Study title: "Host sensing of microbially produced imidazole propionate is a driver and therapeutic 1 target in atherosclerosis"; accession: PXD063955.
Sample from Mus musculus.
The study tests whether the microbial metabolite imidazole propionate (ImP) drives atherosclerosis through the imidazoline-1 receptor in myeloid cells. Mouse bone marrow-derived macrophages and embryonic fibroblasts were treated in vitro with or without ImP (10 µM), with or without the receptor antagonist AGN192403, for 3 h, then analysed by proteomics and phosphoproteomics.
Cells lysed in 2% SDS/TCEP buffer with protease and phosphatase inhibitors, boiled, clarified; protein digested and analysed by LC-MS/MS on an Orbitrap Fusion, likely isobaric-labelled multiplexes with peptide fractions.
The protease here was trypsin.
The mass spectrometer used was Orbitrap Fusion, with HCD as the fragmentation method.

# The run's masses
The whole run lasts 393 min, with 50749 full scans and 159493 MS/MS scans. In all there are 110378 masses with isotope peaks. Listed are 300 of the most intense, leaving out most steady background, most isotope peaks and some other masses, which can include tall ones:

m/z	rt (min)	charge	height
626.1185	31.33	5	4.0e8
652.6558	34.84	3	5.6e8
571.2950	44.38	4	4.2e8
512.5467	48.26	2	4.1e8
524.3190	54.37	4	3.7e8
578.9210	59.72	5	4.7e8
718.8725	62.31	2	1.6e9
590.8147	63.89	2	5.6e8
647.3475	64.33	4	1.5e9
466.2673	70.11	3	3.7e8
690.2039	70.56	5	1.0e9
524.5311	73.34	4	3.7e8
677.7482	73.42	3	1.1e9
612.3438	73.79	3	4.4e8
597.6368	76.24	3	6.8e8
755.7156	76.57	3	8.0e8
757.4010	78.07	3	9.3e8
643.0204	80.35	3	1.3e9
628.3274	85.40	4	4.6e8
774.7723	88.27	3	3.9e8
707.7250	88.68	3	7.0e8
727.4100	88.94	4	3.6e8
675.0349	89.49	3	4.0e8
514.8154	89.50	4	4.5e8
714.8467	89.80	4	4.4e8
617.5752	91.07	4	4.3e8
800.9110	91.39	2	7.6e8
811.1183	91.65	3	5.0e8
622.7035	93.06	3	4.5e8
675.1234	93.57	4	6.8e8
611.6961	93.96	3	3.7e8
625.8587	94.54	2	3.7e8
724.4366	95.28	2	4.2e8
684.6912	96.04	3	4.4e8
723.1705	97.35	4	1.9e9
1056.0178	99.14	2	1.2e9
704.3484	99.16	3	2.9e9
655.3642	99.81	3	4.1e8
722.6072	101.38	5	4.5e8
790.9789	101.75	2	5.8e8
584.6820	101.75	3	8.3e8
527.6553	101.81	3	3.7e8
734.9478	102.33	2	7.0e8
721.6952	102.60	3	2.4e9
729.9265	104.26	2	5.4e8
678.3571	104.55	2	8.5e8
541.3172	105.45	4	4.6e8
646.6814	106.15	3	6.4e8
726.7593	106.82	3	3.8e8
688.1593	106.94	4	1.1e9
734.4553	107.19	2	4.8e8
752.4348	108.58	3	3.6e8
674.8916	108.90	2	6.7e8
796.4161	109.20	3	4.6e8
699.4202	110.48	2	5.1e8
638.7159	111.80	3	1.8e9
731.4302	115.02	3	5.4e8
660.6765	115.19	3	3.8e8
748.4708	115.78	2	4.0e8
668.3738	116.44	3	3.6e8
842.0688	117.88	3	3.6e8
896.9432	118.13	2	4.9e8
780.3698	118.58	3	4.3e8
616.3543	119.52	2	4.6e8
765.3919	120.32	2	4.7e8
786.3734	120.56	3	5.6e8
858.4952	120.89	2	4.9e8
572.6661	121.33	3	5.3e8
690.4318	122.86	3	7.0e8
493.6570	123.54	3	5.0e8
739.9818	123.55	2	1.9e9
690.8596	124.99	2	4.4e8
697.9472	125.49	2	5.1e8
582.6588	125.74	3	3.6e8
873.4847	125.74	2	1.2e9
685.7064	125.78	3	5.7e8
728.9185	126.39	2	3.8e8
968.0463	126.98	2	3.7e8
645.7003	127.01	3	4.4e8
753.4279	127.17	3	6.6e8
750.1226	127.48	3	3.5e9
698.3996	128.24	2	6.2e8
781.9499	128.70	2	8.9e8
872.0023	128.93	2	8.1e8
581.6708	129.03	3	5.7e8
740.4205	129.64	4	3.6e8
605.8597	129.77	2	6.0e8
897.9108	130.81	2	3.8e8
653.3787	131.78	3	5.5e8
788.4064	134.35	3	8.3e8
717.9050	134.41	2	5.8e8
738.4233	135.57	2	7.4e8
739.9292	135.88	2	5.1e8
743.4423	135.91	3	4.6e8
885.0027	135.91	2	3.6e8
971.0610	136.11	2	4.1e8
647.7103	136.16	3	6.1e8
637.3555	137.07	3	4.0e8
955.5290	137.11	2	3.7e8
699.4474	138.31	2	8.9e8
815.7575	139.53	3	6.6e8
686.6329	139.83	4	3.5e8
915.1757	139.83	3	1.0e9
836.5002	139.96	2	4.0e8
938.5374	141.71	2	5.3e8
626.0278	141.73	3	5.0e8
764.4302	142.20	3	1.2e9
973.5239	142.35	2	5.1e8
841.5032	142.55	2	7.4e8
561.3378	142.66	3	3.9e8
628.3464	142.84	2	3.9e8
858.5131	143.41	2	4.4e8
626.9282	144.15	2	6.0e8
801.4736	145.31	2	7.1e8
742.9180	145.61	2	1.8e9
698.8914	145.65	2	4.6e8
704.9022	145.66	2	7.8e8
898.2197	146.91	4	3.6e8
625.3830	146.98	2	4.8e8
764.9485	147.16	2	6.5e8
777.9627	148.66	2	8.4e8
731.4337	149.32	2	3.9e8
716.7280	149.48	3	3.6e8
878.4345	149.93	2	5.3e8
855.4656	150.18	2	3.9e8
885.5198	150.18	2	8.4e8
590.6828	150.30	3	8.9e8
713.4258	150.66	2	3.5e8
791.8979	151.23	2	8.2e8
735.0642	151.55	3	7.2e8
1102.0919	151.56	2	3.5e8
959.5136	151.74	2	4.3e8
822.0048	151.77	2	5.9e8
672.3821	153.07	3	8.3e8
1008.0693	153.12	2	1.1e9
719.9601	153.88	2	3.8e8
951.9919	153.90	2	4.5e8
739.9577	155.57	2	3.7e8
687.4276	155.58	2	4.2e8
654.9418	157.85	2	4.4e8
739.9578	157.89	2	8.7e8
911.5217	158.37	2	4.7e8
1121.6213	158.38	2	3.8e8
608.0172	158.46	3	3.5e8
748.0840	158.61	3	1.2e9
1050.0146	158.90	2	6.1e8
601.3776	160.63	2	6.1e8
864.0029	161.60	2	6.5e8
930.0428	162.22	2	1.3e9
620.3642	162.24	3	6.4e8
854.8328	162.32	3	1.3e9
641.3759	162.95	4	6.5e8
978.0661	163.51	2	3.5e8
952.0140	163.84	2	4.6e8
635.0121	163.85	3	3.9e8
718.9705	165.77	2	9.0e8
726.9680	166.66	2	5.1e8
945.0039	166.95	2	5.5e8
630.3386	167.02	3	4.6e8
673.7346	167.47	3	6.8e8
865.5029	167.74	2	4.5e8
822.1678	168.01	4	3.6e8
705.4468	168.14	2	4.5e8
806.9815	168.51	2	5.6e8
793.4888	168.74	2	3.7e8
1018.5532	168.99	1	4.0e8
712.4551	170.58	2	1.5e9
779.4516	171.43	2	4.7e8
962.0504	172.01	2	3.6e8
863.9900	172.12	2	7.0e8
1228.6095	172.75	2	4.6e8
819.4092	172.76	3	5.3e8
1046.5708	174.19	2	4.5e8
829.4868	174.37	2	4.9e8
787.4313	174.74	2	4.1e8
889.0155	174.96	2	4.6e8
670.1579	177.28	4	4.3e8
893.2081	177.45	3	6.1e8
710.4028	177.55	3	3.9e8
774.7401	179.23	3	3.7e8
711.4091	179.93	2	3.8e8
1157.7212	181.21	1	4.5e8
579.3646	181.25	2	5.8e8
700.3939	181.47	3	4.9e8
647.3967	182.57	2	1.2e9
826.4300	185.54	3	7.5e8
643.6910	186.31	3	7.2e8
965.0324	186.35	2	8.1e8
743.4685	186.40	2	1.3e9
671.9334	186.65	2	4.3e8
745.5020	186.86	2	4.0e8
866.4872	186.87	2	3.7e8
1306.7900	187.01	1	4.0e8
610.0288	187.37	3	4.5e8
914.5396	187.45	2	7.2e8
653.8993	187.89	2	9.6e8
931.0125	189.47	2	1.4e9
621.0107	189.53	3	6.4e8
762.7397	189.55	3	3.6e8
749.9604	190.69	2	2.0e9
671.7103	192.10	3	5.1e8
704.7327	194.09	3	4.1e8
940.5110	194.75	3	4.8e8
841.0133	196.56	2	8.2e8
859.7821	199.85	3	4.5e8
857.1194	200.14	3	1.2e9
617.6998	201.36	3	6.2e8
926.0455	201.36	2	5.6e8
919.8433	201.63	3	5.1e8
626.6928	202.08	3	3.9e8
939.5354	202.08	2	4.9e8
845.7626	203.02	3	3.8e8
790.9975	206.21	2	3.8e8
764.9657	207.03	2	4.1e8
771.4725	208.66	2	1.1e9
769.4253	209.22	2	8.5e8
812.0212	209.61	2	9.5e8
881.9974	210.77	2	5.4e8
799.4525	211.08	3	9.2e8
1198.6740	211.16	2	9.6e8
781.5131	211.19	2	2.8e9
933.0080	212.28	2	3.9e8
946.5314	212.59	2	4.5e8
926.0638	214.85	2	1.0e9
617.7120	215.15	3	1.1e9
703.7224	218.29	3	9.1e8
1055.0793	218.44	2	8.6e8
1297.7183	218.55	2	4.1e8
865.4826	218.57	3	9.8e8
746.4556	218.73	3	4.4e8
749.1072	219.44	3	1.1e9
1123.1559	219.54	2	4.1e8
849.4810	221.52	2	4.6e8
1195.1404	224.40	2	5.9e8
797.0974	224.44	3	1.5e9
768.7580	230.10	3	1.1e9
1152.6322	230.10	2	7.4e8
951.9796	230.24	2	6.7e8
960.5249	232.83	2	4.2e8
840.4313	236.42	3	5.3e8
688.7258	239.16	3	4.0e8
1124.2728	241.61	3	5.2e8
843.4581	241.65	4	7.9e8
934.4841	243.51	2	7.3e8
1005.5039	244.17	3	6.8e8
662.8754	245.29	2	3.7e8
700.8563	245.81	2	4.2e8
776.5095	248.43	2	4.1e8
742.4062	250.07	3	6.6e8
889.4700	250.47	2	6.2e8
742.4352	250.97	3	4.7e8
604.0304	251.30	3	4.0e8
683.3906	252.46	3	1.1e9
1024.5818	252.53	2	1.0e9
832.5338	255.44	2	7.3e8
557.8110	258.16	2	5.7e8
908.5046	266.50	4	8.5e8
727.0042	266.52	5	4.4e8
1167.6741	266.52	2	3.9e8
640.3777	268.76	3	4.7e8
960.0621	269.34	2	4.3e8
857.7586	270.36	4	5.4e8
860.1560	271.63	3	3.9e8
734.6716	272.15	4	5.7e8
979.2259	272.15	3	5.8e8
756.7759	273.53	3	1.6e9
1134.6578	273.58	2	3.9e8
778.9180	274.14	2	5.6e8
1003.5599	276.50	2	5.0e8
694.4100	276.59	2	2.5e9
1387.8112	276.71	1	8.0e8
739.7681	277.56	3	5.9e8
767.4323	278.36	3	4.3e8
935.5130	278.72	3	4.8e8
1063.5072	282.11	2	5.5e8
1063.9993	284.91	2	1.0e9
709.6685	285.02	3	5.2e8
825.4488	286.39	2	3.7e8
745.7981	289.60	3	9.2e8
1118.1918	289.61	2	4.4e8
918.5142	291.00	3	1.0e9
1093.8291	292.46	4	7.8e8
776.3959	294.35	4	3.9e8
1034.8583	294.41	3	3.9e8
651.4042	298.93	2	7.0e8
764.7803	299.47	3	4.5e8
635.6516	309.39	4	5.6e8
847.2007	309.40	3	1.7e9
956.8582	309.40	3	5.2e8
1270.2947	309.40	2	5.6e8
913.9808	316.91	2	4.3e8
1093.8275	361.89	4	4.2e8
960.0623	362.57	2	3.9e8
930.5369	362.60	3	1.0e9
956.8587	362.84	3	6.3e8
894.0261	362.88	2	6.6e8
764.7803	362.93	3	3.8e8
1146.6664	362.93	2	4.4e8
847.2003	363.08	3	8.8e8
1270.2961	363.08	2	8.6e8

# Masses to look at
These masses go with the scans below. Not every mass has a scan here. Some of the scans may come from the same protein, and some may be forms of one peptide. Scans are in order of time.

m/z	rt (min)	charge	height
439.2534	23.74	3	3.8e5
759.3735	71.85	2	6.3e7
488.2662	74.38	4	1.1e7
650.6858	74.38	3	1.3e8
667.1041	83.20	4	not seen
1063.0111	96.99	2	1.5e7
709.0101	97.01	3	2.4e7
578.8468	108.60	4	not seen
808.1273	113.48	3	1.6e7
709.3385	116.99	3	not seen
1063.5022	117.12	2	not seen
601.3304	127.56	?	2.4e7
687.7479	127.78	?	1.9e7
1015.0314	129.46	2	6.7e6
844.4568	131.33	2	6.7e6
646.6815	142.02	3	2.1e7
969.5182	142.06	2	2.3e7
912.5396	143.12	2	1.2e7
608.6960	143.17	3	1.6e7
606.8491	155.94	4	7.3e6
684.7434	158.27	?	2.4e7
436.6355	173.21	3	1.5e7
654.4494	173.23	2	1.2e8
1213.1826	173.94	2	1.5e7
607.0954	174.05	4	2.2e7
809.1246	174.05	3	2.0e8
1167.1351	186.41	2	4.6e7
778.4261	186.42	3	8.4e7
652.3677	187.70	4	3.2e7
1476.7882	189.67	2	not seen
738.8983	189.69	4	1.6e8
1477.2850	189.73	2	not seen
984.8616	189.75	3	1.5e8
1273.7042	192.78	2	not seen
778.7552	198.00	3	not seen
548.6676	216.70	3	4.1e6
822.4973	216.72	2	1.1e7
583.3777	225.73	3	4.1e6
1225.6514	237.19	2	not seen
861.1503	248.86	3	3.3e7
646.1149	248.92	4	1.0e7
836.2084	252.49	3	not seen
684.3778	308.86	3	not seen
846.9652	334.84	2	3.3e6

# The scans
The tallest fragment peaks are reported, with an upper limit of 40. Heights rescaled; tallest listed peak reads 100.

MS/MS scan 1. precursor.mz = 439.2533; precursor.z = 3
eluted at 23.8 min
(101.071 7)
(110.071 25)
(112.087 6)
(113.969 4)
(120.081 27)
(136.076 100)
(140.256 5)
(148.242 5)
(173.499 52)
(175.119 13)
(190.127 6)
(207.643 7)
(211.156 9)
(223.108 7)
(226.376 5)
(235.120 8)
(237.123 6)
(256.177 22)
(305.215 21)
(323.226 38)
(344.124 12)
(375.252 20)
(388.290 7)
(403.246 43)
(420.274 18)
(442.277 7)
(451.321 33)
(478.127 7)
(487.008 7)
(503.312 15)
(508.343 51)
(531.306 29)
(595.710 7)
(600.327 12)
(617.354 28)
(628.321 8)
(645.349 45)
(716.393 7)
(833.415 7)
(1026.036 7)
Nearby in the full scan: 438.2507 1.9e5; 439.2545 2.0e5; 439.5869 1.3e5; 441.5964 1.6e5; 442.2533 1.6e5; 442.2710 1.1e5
Labelled peaks:
  101.071 immonium Q
  112.087 immonium R-NH3
  120.081 b2-NH3++
  136.076 immonium Y
  256.177 b2
  305.215 tag ion
  375.252 a3
  403.246 b3
  451.321 y1
  503.312 a4
  508.343 y2
  531.306 b4
  617.354 a5
  628.321 b5-NH3
  645.349 b5
Likeliest peptide: RVFQNYGK[TMTpro] [99%]
Source protein: Annexin A1 (Anxa1, P10107)

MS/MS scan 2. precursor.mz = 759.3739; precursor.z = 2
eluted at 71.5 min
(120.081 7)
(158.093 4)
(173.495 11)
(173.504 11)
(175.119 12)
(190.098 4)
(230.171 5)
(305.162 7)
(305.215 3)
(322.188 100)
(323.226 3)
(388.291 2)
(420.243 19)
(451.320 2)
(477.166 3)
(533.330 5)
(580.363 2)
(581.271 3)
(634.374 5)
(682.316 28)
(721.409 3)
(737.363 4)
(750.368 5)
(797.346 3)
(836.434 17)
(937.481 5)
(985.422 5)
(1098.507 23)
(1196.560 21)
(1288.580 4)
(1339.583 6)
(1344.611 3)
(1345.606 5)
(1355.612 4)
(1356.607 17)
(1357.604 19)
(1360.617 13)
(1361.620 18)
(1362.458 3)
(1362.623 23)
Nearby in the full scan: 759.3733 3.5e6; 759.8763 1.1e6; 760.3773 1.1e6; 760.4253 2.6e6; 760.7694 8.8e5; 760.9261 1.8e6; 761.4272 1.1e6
Labelled peaks:
  120.081 immonium F
  158.093 y1-NH3
  175.119 y1
  305.162 y2-NH3
  305.215 tag ion
  322.188 y2
  420.243 b1
  533.330 b2
  581.271 y5
  634.374 b3
  682.316 y6
  721.409 b4
  750.368 precursor-H2O++
  797.346 y7
  836.434 b5
  937.481 b6
  985.422 y9
  1098.507 y10
  1196.560 b9
Likeliest peptide: [TMTpro]-DITSDTSGDFR [99%]
Source protein: Annexin A1 (Anxa1, P10107)

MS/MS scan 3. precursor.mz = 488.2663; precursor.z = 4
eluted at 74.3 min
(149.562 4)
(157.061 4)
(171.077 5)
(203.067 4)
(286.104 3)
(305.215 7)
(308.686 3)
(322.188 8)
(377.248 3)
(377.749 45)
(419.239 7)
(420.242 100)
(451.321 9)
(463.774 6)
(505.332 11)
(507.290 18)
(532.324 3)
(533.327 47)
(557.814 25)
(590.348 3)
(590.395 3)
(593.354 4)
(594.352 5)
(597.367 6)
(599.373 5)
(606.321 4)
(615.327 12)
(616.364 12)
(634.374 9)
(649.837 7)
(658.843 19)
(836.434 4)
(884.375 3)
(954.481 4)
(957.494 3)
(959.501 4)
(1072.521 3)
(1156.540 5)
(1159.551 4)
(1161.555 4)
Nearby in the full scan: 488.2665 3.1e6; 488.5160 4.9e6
Against scan 2, this peptide measures about 432.30 Da heavier. Recurring here: scan 2's b1, b2, b3 and b5.
Labelled peaks:
  203.067 internal SD
  305.215 tag ion
  377.749 y3++
  420.242 b1
  451.321 y1
  463.774 y5++
  505.332 a2
  507.290 y6++
  533.327 b2
  557.814 y7++
  590.395 y2-NH3
  606.321 y8-H2O++
  615.327 y8++
  616.364 b3-H2O
  634.374 b3
  649.837 y9-H2O++
  658.843 y9++
  836.434 b5
Likeliest peptide: [TMTpro]-DITSDTSGDFRK[TMTpro] [99%]
Source protein: Annexin A1 (Anxa1, P10107)

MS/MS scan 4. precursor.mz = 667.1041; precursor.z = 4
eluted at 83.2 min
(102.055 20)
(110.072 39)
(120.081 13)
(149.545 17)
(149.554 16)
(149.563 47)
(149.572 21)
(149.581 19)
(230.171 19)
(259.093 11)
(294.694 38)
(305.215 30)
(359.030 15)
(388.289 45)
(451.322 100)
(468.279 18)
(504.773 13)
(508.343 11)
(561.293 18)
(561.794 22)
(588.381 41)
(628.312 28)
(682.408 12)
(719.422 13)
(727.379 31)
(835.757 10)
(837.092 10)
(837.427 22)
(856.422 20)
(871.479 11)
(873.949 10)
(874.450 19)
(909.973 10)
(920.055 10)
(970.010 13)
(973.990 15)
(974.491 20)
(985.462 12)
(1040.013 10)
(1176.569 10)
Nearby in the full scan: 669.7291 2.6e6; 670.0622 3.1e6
Labelled peaks:
  102.055 immonium E
  110.072 immonium H
  259.093 internal EE
  294.694 y2++
  305.215 tag ion
  451.322 y1
  468.279 b1
  588.381 y2
  628.312 b2
  719.422 y3
  727.379 b3
  856.422 b4
  873.949 b9++
  874.450 b9++ 13C
  970.010 y11++
  973.990 b11++
  974.491 b11++ 13C
  985.462 b5
Likeliest peptide: [TMTpro]-YC[Carbamidomethyl]VEEEEK[TMTpro]AAEMHK[TMTpro] [90%]
Source protein: General transcription factor II-I (Gtf2i, Q9ESZ8)

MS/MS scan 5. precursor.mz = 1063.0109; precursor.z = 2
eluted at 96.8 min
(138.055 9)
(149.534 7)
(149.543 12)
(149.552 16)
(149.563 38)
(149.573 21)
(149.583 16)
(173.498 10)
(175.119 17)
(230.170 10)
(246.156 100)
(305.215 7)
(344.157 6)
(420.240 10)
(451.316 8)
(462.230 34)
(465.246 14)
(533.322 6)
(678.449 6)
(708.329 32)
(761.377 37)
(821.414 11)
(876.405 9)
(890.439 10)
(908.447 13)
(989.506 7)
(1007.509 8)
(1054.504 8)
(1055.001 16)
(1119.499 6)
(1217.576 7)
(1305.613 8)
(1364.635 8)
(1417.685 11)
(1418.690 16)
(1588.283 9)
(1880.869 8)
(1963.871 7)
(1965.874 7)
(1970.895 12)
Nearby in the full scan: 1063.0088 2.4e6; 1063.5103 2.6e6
Labelled peaks:
  175.119 y1
  246.156 y2
  305.215 tag ion
  344.157 y3-NH3
  462.230 y4
  465.246 b1
  708.329 b3
  761.377 y7
  821.414 b4
  876.405 y8
  890.439 b5-H2O
  908.447 b5
  989.506 b6-H2O
  1007.509 b6
  1054.504 precursor-NH3++
  1055.001 precursor-NH3++ 13C
  1217.576 y11
  1364.635 b9
  1417.685 y13
  1418.690 y13 13C
Likeliest peptide: [TMTpro]-C[Carbamidomethyl]QDLSVNQDLADTDAR [99%]
Source protein: Annexin A1 (Anxa1, P10107)

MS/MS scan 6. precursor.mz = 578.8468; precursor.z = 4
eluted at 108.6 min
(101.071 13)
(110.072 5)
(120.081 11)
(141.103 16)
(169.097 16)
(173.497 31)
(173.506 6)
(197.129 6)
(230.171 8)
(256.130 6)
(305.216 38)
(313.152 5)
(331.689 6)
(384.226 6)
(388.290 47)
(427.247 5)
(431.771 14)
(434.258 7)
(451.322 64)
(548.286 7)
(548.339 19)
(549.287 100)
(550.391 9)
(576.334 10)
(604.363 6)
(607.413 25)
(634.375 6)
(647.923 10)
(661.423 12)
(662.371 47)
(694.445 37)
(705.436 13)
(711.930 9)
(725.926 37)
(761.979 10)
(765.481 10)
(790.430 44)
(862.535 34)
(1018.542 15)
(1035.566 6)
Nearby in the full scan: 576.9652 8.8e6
Labelled peaks:
  101.071 immonium Q
  141.103 internal PA-CO
  169.097 internal PA
  256.130 internal PAS
  305.216 tag ion
  313.152 internal PASG
  431.771 y6++
  434.258 b1
  451.322 y1
  548.339 internal DK[TMTpro]
  549.287 b2
  550.391 y2
  607.413 y3
  634.375 a3
  647.923 y7++
  661.423 internal LDK[TMTpro]
  662.371 b3
  694.445 y4
  705.436 y8++
  725.926 b7++
  761.979 y9++
  765.481 y5
  790.430 b4
  862.535 y6
  1018.542 b6
Likeliest peptide: [TMTpro]-EDLQLDK[TMTpro]PASGVK[TMTpro] [99%]
Source protein: General transcription factor II-I (Gtf2i, Q9ESZ8)

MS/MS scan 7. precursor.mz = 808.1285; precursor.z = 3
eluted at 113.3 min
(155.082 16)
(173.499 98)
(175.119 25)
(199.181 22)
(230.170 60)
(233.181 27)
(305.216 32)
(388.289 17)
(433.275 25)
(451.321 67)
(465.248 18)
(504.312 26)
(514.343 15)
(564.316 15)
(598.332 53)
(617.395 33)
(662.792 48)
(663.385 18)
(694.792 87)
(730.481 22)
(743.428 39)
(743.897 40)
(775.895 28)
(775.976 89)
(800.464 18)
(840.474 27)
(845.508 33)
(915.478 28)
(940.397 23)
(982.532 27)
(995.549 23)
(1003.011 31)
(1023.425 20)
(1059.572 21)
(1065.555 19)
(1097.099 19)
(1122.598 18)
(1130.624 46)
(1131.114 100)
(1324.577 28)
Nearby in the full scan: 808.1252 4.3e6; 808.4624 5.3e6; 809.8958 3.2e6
Labelled peaks:
  305.216 tag ion
  433.275 b1
  451.321 y1
  504.312 b2
  617.395 b3
  730.481 b4
  743.428 y3
  840.474 b10++
  845.508 b5
  915.478 y5
  995.549 y12++
Likeliest peptide: [TMTpro]-QAILDETK[TMTpro]GDYEK[TMTpro] [99%]
Source protein: Annexin A1 (Anxa1, P10107)

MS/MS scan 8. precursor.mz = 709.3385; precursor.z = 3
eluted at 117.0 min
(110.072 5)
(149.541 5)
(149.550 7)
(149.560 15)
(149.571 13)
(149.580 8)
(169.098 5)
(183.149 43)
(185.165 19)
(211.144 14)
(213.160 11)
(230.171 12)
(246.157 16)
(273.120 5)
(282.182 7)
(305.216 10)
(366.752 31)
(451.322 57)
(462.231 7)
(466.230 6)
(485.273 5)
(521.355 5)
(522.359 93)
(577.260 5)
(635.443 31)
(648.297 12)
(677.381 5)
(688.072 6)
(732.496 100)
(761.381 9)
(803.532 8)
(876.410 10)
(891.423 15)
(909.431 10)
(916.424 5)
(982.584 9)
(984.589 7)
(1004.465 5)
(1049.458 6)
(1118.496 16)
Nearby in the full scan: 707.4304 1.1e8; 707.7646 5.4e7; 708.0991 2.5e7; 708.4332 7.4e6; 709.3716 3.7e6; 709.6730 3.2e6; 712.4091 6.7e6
Against scan 5, this peptide measures about 0.99 Da heavier. The peaks in common include that scan's y2, y4, y7 and y8. Shifted by that mass: that scan's b5 to 909.431.
Labelled peaks:
  246.157 y2
  305.216 tag ion
  462.231 y4
  577.260 y5
  648.297 y6
  761.381 y7
  876.410 y8
  891.423 b5-H2O
  909.431 b5
  1004.465 y9
  1118.496 y10
Likeliest peptide: [TMTpro]-C[Carbamidomethyl]Q[Deamidated]DLSVNQDLADTDAR [90%]
Source protein: Annexin A1 (Anxa1, P10107)

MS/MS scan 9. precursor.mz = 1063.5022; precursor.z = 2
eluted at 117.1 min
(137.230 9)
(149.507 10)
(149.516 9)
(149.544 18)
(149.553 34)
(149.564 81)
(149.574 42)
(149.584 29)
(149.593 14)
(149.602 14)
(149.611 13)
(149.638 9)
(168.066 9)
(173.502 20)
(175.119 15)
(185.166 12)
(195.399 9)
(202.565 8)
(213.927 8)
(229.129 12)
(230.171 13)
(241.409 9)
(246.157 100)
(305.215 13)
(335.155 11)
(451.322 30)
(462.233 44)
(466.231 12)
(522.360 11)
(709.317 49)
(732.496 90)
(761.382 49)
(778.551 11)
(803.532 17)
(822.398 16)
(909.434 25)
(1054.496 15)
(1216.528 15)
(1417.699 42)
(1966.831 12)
The same neutral mass as scan 8, in a different charge state and at about the same time. The peaks in common include scan 8's b5, y2, y4 and y7.
Labelled peaks:
  175.119 y1
  229.129 y2-NH3
  246.157 y2
  305.215 tag ion
  462.233 y4
  709.317 b3
  761.382 y7
  822.398 b4
  909.434 b5
  1054.496 precursor-H2O++
  1417.699 y13
Likeliest peptide: [TMTpro]-C[Carbamidomethyl]Q[Deamidated]DLSVNQDLADTDAR [90%]
Source protein: Annexin A1 (Anxa1, P10107)

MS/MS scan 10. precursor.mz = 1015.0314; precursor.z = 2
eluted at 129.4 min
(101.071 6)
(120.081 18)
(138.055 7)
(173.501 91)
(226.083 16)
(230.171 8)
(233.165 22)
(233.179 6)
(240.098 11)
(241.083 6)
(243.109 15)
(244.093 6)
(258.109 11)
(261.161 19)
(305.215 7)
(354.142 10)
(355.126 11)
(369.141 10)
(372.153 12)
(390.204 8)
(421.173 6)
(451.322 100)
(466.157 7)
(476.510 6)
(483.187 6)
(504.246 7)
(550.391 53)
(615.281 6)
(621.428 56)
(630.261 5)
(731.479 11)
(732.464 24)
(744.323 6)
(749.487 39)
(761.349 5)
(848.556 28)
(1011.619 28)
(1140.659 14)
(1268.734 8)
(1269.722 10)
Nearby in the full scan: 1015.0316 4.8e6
Labelled peaks:
  101.071 immonium Q
  120.081 immonium F
  226.083 internal EN-H2O
  233.165 a2
  240.098 internal QE-H2O
  243.109 internal NQ
  244.093 internal EN
  258.109 internal QE
  261.161 b2
  305.215 tag ion
  354.142 internal ENQ-H2O
  372.153 internal ENQ
  390.204 b3
  421.173 internal QEY
  451.322 y1
  504.246 b4
  550.391 y2
  615.281 b5-NH3
  621.428 y3
  731.479 y4-H2O
  732.464 y4-NH3
  744.323 b6-NH3
  749.487 y4
  761.349 b6
  848.556 y5
  1011.619 y6
  1140.659 y7
Likeliest peptide: FLENQEQEYVQAVK[TMTpro] [99%]
Source protein: Annexin A1 (Anxa1, P10107)

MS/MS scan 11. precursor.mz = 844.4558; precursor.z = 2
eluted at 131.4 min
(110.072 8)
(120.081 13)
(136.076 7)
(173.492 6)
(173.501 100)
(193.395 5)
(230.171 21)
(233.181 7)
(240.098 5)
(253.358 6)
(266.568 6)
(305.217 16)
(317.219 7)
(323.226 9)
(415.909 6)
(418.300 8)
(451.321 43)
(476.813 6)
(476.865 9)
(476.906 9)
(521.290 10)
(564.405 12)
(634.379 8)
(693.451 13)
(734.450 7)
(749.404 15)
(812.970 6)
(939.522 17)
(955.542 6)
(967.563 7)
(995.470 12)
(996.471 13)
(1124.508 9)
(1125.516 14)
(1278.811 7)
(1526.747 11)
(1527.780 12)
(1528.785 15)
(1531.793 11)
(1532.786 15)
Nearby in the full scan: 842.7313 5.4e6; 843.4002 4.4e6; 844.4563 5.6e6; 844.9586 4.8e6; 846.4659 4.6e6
Labelled peaks:
  305.217 tag ion
  451.321 y1
  521.290 b2
  564.405 y2
  634.379 b3
  693.451 y3
  749.404 b4
  939.522 y5
  995.470 b6
  996.471 b6 13C
  1124.508 b7
Likeliest peptide: [TMTpro]-SEIDMN[Deamidated]EIK[TMTpro] [99%]
Source protein: Annexin A1 (Anxa1, P10107)

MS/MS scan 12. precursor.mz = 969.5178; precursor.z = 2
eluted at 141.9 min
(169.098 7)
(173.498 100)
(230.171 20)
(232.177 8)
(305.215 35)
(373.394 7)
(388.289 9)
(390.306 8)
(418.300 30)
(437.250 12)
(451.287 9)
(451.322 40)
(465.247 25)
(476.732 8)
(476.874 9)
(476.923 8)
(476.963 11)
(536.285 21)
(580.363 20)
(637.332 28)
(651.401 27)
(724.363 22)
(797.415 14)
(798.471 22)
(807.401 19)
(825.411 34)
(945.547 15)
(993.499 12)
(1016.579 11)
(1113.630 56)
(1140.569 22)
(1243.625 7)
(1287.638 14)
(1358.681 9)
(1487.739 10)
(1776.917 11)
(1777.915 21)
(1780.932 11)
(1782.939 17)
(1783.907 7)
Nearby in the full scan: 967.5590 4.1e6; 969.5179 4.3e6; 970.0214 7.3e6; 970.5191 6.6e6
Labelled peaks:
  169.098 internal PA
  305.215 tag ion
  437.250 a1
  451.322 y1
  465.247 b1
  536.285 b2
  580.363 y2
  637.332 b3
  651.401 y3
  724.363 b4
  797.415 a5
  798.471 y4
  807.401 b5-H2O
  825.411 b5
  945.547 y5
  993.499 b7
  1016.579 y6
  1113.630 y7
  1140.569 b8
  1287.638 b9
  1358.681 b10
Likeliest peptide: [TMTpro]-C[Carbamidomethyl]ATSTPAFFAEK[TMTpro] [99%]
Source protein: Annexin A1 (Anxa1, P10107)

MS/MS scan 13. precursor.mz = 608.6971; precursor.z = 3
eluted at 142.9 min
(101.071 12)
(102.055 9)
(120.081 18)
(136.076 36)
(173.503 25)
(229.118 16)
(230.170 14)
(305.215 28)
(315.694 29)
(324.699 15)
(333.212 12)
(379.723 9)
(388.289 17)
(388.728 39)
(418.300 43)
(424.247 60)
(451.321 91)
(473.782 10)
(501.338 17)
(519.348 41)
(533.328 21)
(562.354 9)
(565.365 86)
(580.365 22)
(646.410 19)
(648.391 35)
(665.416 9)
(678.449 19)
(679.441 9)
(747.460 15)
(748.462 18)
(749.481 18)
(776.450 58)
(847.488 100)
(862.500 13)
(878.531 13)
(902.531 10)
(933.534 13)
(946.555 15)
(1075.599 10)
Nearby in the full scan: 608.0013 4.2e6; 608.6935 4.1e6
Labelled peaks:
  101.071 immonium Q
  102.055 immonium E
  229.118 internal VE
  305.215 tag ion
  418.300 b1
  451.321 y1
  501.338 b2-H2O
  519.348 b2
  565.365 y2
  648.391 b3
  678.449 y3
  749.481 y4
  776.450 b4
  847.488 b5
  878.531 y5
  946.555 b6
  1075.599 b7
Likeliest peptide: [TMTpro]-LTEQAVEAINK[TMTpro] [99%]
Source protein: Serine/threonine-protein phosphatase CPPED1 (Cpped1, Q8BFS6)

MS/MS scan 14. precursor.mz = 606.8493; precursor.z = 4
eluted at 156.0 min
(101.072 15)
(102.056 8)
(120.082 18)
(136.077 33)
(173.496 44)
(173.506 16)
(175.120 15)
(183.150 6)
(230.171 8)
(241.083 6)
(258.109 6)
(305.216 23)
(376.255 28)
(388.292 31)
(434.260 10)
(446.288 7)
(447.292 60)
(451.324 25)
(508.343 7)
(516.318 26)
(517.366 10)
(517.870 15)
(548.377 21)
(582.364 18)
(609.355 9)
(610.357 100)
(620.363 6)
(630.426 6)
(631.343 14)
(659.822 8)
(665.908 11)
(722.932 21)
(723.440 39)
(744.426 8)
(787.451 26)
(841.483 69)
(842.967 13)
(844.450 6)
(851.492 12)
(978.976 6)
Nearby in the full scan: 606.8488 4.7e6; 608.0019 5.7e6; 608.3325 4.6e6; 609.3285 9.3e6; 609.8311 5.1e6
Labelled peaks:
  101.072 immonium Q
  102.056 immonium E
  136.077 immonium Y
  175.120 y1
  258.109 internal QE
  305.216 tag ion
  376.255 b1
  447.292 b2
  516.318 y4
  582.364 a3
  610.357 b3
  631.343 y5
  665.908 y9++
  722.932 y10++
  723.440 b4
  744.426 y6
  787.451 y11++
  841.483 y7
  842.967 y12-NH3++
  851.492 b5
Likeliest peptide: [TMTpro]-AAYLQENGK[TMTpro]PLDEVLR [99%]
Source protein: Annexin A1 (Anxa1, P10107)

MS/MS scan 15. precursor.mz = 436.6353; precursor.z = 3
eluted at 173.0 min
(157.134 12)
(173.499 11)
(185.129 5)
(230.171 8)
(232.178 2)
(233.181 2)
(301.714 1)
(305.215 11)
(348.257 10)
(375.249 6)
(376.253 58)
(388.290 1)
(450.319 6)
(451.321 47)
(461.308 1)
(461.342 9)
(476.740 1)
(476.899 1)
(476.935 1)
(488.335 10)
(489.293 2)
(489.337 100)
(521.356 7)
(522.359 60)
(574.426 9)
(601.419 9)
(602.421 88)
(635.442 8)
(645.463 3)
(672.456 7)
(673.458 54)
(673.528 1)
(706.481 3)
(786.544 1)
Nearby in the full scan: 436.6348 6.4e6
Labelled peaks:
  157.134 internal LA-CO
  185.129 internal LA
  305.215 tag ion
  348.257 a1
  376.253 b1
  451.321 y1
  461.342 a2
  489.337 b2
  522.359 y2
  574.426 a3
  602.421 b3
  635.442 y3
  645.463 a4
  673.458 b4
  706.481 y4
  786.544 b5
Likeliest peptide: [TMTpro]-ALLALAK[TMTpro] [99%]
Source protein: Annexin A1 (Anxa1, P10107) (or a close relative)

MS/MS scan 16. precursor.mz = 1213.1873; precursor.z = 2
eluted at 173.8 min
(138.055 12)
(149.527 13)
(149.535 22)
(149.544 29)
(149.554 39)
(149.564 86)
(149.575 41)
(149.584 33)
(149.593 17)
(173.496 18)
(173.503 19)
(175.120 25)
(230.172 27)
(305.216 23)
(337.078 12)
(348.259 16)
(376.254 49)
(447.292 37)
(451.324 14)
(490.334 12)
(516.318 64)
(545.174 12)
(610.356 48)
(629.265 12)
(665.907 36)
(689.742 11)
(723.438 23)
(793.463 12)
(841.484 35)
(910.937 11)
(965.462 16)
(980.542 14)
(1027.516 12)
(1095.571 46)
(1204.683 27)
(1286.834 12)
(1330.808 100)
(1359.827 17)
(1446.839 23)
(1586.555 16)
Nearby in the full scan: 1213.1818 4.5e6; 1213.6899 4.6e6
Compared with scan 14, the neutral mass is about 0.99 Da heavier. The peaks in common include scan 14's b1, b2, b3, b4, y1, y4, y7 and y9++.
Labelled peaks:
  175.120 y1
  305.216 tag ion
  348.259 a1
  376.254 b1
  447.292 b2
  490.334 internal GK[TMTpro]
  516.318 y4
  610.356 b3
  665.907 y9++
  723.438 b4
  841.484 y7
  980.542 b6
  1095.571 b7
  1204.683 precursor-NH3++
  1330.808 y9
Likeliest peptide: [TMTpro]-AAYLQEN[Deamidated]GK[TMTpro]PLDEVLR [90%]
Source protein: Annexin A1 (Anxa1, P10107)

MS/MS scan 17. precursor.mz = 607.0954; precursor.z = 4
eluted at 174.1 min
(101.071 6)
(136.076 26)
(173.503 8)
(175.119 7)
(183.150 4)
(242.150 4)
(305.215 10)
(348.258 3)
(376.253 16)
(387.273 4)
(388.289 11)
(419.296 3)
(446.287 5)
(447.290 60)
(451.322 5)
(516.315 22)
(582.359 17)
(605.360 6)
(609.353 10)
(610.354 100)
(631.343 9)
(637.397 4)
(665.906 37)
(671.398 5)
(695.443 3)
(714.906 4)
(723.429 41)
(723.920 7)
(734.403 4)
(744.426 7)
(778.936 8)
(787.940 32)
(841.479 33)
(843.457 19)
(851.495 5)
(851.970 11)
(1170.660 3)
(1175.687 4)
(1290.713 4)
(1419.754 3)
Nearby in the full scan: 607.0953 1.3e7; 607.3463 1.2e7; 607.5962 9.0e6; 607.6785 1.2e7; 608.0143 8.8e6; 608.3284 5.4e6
The same neutral mass as scan 16, in a different charge state and at about the same time. Recurring here: that scan's b1, b2, b3, y1, y4, y7 and y9++.
Labelled peaks:
  101.071 immonium Q
  136.076 immonium Y
  175.119 y1
  242.150 internal LQ
  305.215 tag ion
  348.258 a1
  376.253 b1
  387.273 y3
  419.296 a2
  447.290 b2
  516.315 y4
  582.359 a3
  605.360 internal N[Deamidated]GK[TMTpro]
  610.354 b3
  631.343 y5
  637.397 y8++
  665.906 y9++
  714.906 y10-NH3++
  734.403 internal EN[Deamidated]GK[TMTpro]
  744.426 y6
  778.936 y11-H2O++
  787.940 y11++
  841.479 y7
  843.457 y12-NH3++
  851.495 b5
  851.970 y12++
Likeliest peptide: [TMTpro]-AAYLQEN[Deamidated]GK[TMTpro]PLDEVLR [98%]
Source protein: Annexin A1 (Anxa1, P10107)

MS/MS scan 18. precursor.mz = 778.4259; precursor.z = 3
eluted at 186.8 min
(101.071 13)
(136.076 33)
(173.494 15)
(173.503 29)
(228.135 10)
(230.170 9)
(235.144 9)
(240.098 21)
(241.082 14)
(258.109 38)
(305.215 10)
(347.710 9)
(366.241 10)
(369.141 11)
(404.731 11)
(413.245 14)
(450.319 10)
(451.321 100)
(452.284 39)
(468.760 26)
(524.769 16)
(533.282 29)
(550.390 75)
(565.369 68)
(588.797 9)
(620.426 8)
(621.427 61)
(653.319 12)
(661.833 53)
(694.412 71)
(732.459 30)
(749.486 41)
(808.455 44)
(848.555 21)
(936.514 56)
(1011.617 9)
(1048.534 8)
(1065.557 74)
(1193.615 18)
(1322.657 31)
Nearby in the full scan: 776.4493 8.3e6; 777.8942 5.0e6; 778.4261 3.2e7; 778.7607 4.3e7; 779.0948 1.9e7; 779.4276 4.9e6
Against scan 10, this peptide measures about 304.21 Da heavier. The peaks in common include scan 10's y1, y2, y3, y4, y5 and y6. Moved by the same mass: that scan's b2 to 565.369, b3 to 694.412, b4 to 808.455, b6 to 1065.557.
Labelled peaks:
  101.071 immonium Q
  136.076 immonium Y
  228.135 internal VQ
  240.098 internal QE-H2O
  258.109 internal QE
  305.215 tag ion
  451.321 y1
  452.284 b1
  550.390 y2
  565.369 b2
  621.427 y3
  694.412 b3
  732.459 y4-NH3
  749.486 y4
  808.455 b4
  848.555 y5
  936.514 b5
  1011.617 y6
  1048.534 b6-NH3
  1065.557 b6
  1193.615 b7
  1322.657 b8
Likeliest peptide: [TMTpro]-FLENQEQEYVQAVK[TMTpro] [99%]
Source protein: Annexin A1 (Anxa1, P10107)

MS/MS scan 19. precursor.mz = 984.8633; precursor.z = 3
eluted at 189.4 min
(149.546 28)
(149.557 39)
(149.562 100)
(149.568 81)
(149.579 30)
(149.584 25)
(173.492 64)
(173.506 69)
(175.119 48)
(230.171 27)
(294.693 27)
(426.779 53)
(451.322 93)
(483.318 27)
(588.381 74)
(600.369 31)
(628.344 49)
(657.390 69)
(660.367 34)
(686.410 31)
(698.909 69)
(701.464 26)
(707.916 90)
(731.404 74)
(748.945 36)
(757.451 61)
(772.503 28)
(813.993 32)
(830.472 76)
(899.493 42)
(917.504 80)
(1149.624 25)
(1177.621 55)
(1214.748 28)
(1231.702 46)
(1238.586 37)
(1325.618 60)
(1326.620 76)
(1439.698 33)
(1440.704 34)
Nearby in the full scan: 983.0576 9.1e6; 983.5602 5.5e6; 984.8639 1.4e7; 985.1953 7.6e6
Labelled peaks:
  294.693 y2++
  451.322 y1
  588.381 y2
  660.367 b5
  701.464 y3
  731.404 b6
  772.503 y4
  830.472 b7
  899.493 b8-H2O
  917.504 b8
  1149.624 a10
  1177.621 b10
  1231.702 y9
Likeliest peptide: [TMTpro]-GGPGSAVSPYPSFNVSSDVAALHK[TMTpro] [90%]
Source protein: Annexin A1 (Anxa1, P10107)

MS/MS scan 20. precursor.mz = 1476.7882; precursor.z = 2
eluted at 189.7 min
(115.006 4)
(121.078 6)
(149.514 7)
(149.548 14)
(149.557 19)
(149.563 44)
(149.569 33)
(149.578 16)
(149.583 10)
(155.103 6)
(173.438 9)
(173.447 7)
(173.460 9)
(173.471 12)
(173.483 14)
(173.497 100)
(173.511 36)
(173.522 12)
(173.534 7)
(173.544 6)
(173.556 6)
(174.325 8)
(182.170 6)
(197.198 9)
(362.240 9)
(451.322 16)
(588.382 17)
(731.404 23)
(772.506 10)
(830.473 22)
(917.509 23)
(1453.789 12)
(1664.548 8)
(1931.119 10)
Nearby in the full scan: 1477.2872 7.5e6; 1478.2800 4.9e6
The same neutral mass as scan 19, at another charge and at about the same time. The peaks in common include that scan's b6, b7, b8, y1, y2 and y4.
Labelled peaks:
  362.240 b1
  451.322 y1
  588.382 y2
  731.404 b6
  772.506 y4
  830.473 b7
  917.509 b8
Likeliest peptide: [TMTpro]-GGPGSAVSPYPSFNVSSDVAALHK[TMTpro] [90%]
Source protein: Annexin A1 (Anxa1, P10107)

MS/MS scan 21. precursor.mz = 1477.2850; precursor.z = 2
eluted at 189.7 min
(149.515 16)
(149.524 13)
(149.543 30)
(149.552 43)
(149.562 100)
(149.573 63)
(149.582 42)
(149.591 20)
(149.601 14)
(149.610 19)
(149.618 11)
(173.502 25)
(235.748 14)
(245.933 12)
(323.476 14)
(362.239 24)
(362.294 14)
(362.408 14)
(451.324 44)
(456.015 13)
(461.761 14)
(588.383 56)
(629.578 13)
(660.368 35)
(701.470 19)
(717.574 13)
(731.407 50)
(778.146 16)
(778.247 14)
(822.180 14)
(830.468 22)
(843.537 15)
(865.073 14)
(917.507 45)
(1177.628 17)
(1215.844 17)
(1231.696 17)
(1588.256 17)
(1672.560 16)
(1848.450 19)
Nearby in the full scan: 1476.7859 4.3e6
Labelled peaks:
  362.239 b1
  451.324 y1
  588.383 y2
  660.368 b5
  701.470 y3
  731.407 b6
  830.468 b7
  843.537 y5
  917.507 b8
  1177.628 b10
  1231.696 y9
Likeliest peptide: [TMTpro]-GGPGSAVSPYPSFNVSSDVAALHK[TMTpro] picked at isotope +1 [80%] / [TMTpro]-GGPGSAVSPYPSFN[Deamidated]VSSDVAALHK[TMTpro] [10%]
The 1 Da shift has two readings: isotope or deamidation.
Source protein: Annexin A1 (Anxa1, P10107)

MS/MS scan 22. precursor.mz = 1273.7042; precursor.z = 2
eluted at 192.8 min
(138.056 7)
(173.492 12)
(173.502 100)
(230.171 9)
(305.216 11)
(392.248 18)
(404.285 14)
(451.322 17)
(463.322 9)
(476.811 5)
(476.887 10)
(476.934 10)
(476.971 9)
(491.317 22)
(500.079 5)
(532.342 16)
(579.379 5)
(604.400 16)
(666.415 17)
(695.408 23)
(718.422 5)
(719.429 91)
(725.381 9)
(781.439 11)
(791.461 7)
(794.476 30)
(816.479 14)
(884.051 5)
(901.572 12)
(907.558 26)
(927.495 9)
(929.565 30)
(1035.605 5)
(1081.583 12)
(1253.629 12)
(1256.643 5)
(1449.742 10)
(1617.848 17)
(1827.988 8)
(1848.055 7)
Labelled peaks:
  305.216 tag ion
  392.248 b1
  451.322 y1
  463.322 a2
  491.317 b2
  579.379 y3
  604.400 b3
  666.415 y4
  719.429 b4
  725.381 y12++
  781.439 y5
  816.479 b5
  901.572 a6
  929.565 b6
  1081.583 y8
  1253.629 y10
  1449.742 y12
  1617.848 y14
  1827.988 y16
Likeliest peptide: [TMTpro]-SVIDPIPAPVGDSNVDSGAK[TMTpro] [99%]
Source protein: Serine/threonine-protein kinase PAK 2 (Pak2, Q8CIN4)

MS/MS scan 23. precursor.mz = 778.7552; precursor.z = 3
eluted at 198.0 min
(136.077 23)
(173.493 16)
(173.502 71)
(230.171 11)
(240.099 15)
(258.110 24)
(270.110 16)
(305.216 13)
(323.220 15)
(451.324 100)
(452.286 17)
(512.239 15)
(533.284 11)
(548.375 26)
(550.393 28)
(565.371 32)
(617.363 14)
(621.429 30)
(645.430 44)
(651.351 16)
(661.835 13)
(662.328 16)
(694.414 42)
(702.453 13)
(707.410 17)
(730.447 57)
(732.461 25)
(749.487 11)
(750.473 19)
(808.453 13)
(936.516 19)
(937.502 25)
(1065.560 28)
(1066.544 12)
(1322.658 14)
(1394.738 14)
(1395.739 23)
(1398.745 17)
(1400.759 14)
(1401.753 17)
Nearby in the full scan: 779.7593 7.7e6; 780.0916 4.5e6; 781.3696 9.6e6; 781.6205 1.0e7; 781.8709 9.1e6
Labelled peaks:
  136.077 immonium Y
  240.099 internal QE-H2O
  258.110 internal QE
  305.216 tag ion
  451.324 y1
  452.286 b1
  550.393 y2
  565.371 b2
  621.429 y3
  694.414 b3
  732.461 y4-NH3
  749.487 y4
  808.453 b4
  936.516 b5
  1065.560 b6
  1322.658 b8
Likeliest peptide: [TMTpro]-FLENQEQEYVQAVK[TMTpro] picked at isotope +1 [55%] / [TMTpro]-FLENQEQEYVQ[Deamidated]AVK[TMTpro] [25%]
The 1 Da shift has two readings: isotope or deamidation.
Source protein: Annexin A1 (Anxa1, P10107), if the peptide is right

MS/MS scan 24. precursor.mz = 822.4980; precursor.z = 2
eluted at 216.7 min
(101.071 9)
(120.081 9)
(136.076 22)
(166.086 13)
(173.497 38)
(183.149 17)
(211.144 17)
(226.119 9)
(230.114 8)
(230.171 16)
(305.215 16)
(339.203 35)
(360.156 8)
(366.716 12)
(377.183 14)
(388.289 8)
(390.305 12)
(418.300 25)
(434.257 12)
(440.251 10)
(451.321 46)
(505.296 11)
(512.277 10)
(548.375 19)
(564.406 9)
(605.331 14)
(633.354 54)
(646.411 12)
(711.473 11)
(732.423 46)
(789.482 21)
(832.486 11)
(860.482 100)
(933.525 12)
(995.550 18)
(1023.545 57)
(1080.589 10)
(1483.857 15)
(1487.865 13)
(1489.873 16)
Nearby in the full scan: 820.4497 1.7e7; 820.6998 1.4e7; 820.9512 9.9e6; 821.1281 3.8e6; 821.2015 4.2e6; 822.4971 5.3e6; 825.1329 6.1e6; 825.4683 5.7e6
Labelled peaks:
  120.081 immonium F
  305.215 tag ion
  390.305 a1
  418.300 b1
  451.321 y1
  564.406 y2
  646.411 b3
  711.473 y3
  933.525 b6
  1080.589 b7
Likeliest peptide: [TMTpro]-ILDSAEFIK[TMTpro] [99%]
Source protein: General transcription factor II-I (Gtf2i, Q9ESZ8)

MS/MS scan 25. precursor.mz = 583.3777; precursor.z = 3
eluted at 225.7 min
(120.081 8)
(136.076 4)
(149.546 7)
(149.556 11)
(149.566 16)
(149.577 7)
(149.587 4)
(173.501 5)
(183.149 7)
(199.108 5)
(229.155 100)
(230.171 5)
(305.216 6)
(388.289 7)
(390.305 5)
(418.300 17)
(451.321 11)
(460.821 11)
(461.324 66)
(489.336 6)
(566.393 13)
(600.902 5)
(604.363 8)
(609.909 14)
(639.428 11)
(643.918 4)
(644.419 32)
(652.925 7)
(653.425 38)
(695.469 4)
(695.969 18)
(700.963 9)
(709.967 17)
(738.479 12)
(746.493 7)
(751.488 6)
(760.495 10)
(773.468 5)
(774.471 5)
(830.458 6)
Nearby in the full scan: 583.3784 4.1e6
Labelled peaks:
  199.108 internal TP
  229.155 y2
  305.216 tag ion
  390.305 a1
  418.300 b1
  461.324 b3++
  489.336 b2
  566.393 b5++
  600.902 b6-H2O++
  609.909 b6++
  644.419 b7-H2O++
  653.425 b7++
  700.963 b8-H2O++
  709.967 b8++
  751.488 b9-H2O++
  760.495 b9++
Likeliest peptide: [TMTpro]-LAK[TMTpro]PLSSLTPL [65%] / [TMTpro]-IAK[TMTpro]PLSSLTPL [35%]
Mass alone cannot separate the I and L versions.
Source protein: Serine/threonine-protein kinase PAK 2 (Pak2, Q8CIN4) (or a close relative)

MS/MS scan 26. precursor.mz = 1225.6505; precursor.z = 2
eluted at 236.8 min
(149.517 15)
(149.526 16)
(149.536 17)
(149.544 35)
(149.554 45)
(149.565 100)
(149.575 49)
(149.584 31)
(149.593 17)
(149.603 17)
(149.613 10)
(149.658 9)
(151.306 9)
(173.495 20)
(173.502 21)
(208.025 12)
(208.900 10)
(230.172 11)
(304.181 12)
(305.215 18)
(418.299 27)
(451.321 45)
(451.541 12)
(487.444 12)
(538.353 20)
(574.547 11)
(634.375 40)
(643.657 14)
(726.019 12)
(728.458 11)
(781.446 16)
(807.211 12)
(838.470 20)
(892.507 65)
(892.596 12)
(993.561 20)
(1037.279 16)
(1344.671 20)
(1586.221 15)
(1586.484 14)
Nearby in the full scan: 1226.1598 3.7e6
Labelled peaks:
  305.215 tag ion
  418.299 b1
  451.321 y1
  538.353 y2
  634.375 b3
  781.446 b4
  838.470 b5
  892.507 y5
  993.561 y6
  1344.671 b9
Likeliest peptide: [TMTpro]-LTDFGFC[Carbamidomethyl]AQITPEQSK[TMTpro] [99%]
Source protein: Serine/threonine-protein kinase PAK 2 (Pak2, Q8CIN4) (or a close relative)

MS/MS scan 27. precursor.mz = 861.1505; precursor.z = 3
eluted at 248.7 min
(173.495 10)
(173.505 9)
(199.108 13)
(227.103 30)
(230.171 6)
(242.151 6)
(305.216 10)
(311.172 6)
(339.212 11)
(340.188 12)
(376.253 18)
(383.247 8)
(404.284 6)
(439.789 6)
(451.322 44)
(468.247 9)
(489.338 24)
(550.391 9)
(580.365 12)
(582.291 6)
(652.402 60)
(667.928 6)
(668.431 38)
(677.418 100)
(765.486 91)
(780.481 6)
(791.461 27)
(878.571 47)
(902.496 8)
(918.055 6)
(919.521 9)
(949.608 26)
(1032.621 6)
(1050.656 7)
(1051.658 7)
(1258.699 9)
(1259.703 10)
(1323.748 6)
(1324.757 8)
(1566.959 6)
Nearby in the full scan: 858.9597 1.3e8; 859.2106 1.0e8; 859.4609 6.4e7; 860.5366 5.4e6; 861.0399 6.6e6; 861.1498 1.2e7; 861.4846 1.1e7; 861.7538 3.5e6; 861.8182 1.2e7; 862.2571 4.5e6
Labelled peaks:
  199.108 internal TP
  227.103 internal PE
  242.151 internal LQ
  305.216 tag ion
  339.212 y3++
  340.188 internal PEL
  376.253 b1
  451.322 y1
  468.247 internal PELQ
  489.338 b2
  580.365 y2
  582.291 internal PELQN
  652.402 b3
  677.418 y3
  765.486 b4
  791.461 y4
  878.571 b5
  902.496 y5-NH3
  919.521 y5
  949.608 b6
  1050.656 b7
  1051.658 b7 13C
  1258.699 y8
  1259.703 y8 13C
  1323.748 b10
  1324.757 b10 13C
Likeliest peptide: [TMTpro]-ALYLIATN[Deamidated]GTPELQNPEK[TMTpro] [95%]
Source protein: Serine/threonine-protein kinase PAK 2 (Pak2, Q8CIN4) (or a close relative)

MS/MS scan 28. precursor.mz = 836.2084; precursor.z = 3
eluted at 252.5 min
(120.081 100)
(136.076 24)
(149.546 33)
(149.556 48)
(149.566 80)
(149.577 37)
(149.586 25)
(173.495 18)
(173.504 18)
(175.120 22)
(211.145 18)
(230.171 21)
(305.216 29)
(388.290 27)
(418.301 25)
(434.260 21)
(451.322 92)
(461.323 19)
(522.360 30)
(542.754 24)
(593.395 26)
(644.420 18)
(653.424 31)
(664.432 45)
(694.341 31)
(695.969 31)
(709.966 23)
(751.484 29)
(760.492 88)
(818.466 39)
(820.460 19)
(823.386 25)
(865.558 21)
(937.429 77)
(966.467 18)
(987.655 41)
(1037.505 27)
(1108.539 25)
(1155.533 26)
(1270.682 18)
Labelled peaks:
  305.216 tag ion
  418.301 b1
  451.322 y1
  461.323 b3++
  522.360 y2
  593.395 y3
  644.420 b7-H2O++
  653.424 b7++
  664.432 y4
  709.966 b8++
  751.484 b9-H2O++
  760.492 b9++
  865.558 b11++
  987.655 y7
Likeliest peptide: [TMTpro]-IAK[TMTpro]PLSSLTPLIAAAK[TMTpro] [99%]
Source protein: a variant or close relative of Serine/threonine-protein kinase PAK 2 (Pak2, Q8CIN4)

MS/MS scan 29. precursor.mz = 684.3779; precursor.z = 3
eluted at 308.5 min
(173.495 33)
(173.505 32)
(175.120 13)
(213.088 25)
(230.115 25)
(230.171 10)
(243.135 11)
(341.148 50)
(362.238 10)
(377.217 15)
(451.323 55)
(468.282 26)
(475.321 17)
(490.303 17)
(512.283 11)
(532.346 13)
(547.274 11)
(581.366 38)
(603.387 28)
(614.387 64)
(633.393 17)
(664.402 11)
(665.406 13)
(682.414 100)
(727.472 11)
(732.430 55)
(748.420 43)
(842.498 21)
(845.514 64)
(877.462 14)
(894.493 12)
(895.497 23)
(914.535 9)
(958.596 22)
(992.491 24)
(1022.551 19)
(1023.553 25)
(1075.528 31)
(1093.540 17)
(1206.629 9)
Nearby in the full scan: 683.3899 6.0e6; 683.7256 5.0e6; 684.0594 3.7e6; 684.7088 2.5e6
Labelled peaks:
  175.120 y1
  362.238 b1
  377.217 y3
  475.321 b2
  490.303 y4
  532.346 b3
  603.387 y5
  633.393 b4
  732.430 y6
  748.420 b5
  845.514 y7
  877.462 b6
  958.596 y8
  992.491 b7
  1075.528 b8-H2O
  1093.540 b8
  1206.629 b9
Likeliest peptide: [TMTpro]-GLGTDEDTLIEILTTR [99%]
Source protein: Annexin A1 (Anxa1, P10107)
Likely interfering peptide: [TMTpro]-YITPDQLADLYK[TMTpro] (3+, m/z 683.39): y1 451.323, b2 581.366, y2 614.387, b3 682.414, y3 727.472, y4 842.498, b5 894.493, b6 1022.551

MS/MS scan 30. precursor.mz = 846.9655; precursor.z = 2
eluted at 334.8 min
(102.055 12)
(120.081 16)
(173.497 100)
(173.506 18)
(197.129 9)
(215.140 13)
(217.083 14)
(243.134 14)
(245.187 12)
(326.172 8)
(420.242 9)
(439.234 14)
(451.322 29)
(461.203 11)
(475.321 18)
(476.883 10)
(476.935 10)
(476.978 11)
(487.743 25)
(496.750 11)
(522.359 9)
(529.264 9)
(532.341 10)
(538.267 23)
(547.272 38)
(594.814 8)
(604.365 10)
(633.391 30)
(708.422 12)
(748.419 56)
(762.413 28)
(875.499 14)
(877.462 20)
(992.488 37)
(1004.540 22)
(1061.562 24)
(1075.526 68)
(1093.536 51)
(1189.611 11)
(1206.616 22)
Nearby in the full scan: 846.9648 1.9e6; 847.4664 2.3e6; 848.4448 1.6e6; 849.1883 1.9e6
Relative to scan 29, this peptide measures about 358.20 Da lighter. Shared peaks include that scan's b2, b3, b4, b5, b6, b7, b8 and b9. Shifted by that mass: scan 29's y5 to 245.187 (y2 here).
Labelled peaks:
  102.055 immonium E
  245.187 y2
  475.321 b2
  532.341 b3
  633.391 b4
  748.419 b5
  877.462 b6
  992.488 b7
  1075.526 b8-H2O
  1093.536 b8
  1206.616 b9
Likeliest peptide: [TMTpro]-GLGTDEDTLIEIL [99%]
Source protein: Annexin A1 (Anxa1, P10107)

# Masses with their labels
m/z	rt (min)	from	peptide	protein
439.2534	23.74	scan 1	RVFQNYGK[TMTpro]	Anxa1
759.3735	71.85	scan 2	[TMTpro]-DITSDTSGDFR	Anxa1
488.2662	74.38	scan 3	[TMTpro]-DITSDTSGDFRK[TMTpro]	Anxa1
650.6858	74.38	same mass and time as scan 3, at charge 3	[TMTpro]-DITSDTSGDFRK[TMTpro]	Anxa1
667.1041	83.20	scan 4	[TMTpro]-YC[Carbamidomethyl]VEEEEK[TMTpro]AAEMHK[TMTpro]	Gtf2i
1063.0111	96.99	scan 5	[TMTpro]-C[Carbamidomethyl]QDLSVNQDLADTDAR	Anxa1
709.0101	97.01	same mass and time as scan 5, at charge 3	[TMTpro]-C[Carbamidomethyl]QDLSVNQDLADTDAR	Anxa1
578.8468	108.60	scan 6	[TMTpro]-EDLQLDK[TMTpro]PASGVK[TMTpro]	Gtf2i
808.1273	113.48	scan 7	[TMTpro]-QAILDETK[TMTpro]GDYEK[TMTpro]	Anxa1
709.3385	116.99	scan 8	[TMTpro]-C[Carbamidomethyl]Q[Deamidated]DLSVNQDLADTDAR	Anxa1
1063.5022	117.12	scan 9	[TMTpro]-C[Carbamidomethyl]Q[Deamidated]DLSVNQDLADTDAR	Anxa1
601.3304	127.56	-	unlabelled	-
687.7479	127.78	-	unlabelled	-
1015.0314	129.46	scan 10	FLENQEQEYVQAVK[TMTpro]	Anxa1
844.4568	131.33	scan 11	[TMTpro]-SEIDMN[Deamidated]EIK[TMTpro]	Anxa1
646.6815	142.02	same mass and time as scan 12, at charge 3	[TMTpro]-C[Carbamidomethyl]ATSTPAFFAEK[TMTpro]	Anxa1
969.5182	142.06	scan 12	[TMTpro]-C[Carbamidomethyl]ATSTPAFFAEK[TMTpro]	Anxa1
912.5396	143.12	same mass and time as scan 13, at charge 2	[TMTpro]-LTEQAVEAINK[TMTpro]	Cpped1
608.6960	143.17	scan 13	[TMTpro]-LTEQAVEAINK[TMTpro]	Cpped1
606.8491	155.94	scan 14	[TMTpro]-AAYLQENGK[TMTpro]PLDEVLR	Anxa1
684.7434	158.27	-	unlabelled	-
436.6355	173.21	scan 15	[TMTpro]-ALLALAK[TMTpro]	Anxa1 (or a close relative)
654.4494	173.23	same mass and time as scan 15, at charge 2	[TMTpro]-ALLALAK[TMTpro]	Anxa1 (or a close relative)
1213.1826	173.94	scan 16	[TMTpro]-AAYLQEN[Deamidated]GK[TMTpro]PLDEVLR	Anxa1
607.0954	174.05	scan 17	[TMTpro]-AAYLQEN[Deamidated]GK[TMTpro]PLDEVLR	Anxa1
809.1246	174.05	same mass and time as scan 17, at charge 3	[TMTpro]-AAYLQEN[Deamidated]GK[TMTpro]PLDEVLR	Anxa1
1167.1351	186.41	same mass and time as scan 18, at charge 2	[TMTpro]-FLENQEQEYVQAVK[TMTpro]	Anxa1
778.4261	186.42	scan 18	[TMTpro]-FLENQEQEYVQAVK[TMTpro]	Anxa1
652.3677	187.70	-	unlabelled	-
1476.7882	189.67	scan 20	[TMTpro]-GGPGSAVSPYPSFNVSSDVAALHK[TMTpro]	Anxa1
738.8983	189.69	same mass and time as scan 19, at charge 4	[TMTpro]-GGPGSAVSPYPSFNVSSDVAALHK[TMTpro]	Anxa1
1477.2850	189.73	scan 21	[TMTpro]-GGPGSAVSPYPSFNVSSDVAALHK[TMTpro] picked at isotope +1 (uncertain)	Anxa1
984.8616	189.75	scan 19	[TMTpro]-GGPGSAVSPYPSFNVSSDVAALHK[TMTpro]	Anxa1
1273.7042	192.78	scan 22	[TMTpro]-SVIDPIPAPVGDSNVDSGAK[TMTpro]	Pak2
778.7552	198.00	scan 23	[TMTpro]-FLENQEQEYVQAVK[TMTpro] picked at isotope +1 (uncertain)	Anxa1, if the peptide is right
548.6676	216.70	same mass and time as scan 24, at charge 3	[TMTpro]-ILDSAEFIK[TMTpro]	Gtf2i
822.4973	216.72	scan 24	[TMTpro]-ILDSAEFIK[TMTpro]	Gtf2i
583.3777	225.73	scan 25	[TMTpro]-LAK[TMTpro]PLSSLTPL (I or L uncertain)	Pak2 (or a close relative)
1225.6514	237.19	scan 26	[TMTpro]-LTDFGFC[Carbamidomethyl]AQITPEQSK[TMTpro]	Pak2 (or a close relative)
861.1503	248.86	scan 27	[TMTpro]-ALYLIATN[Deamidated]GTPELQNPEK[TMTpro]	Pak2 (or a close relative)
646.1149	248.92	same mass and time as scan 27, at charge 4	[TMTpro]-ALYLIATN[Deamidated]GTPELQNPEK[TMTpro]	Pak2 (or a close relative)
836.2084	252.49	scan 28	[TMTpro]-IAK[TMTpro]PLSSLTPLIAAAK[TMTpro]	a variant or close relative of Pak2
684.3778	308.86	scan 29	[TMTpro]-GLGTDEDTLIEILTTR	Anxa1
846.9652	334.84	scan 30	[TMTpro]-GLGTDEDTLIEIL	Anxa1

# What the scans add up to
- Scans 1, 2, 3, 5, 7, 8, 9, 10, 11, 12, 14, 15, 16, 17, 18, 19, 20, 21, 29 and 30: 13 peptides of Annexin A1 (Anxa1, P10107). These scans cover residues 13-26, 30-53, 82-97, 129-144, 167-185, 189-204, 235-242, 270-281, 304-312 and 325-337 of its 346 residues. 1 of the peptides could also come from a close relative. Scan 23 may belong here too.
- Scans 4, 6 and 24: 3 peptides of General transcription factor II-I (Gtf2i, Q9ESZ8). These scans cover residues 79-92, 444-456 and 929-937 of its 998 residues.
- Scans 22, 25, 26, 27 and 28: 5 peptides of Serine/threonine-protein kinase PAK 2 (Pak2, Q8CIN4) or of its close relatives.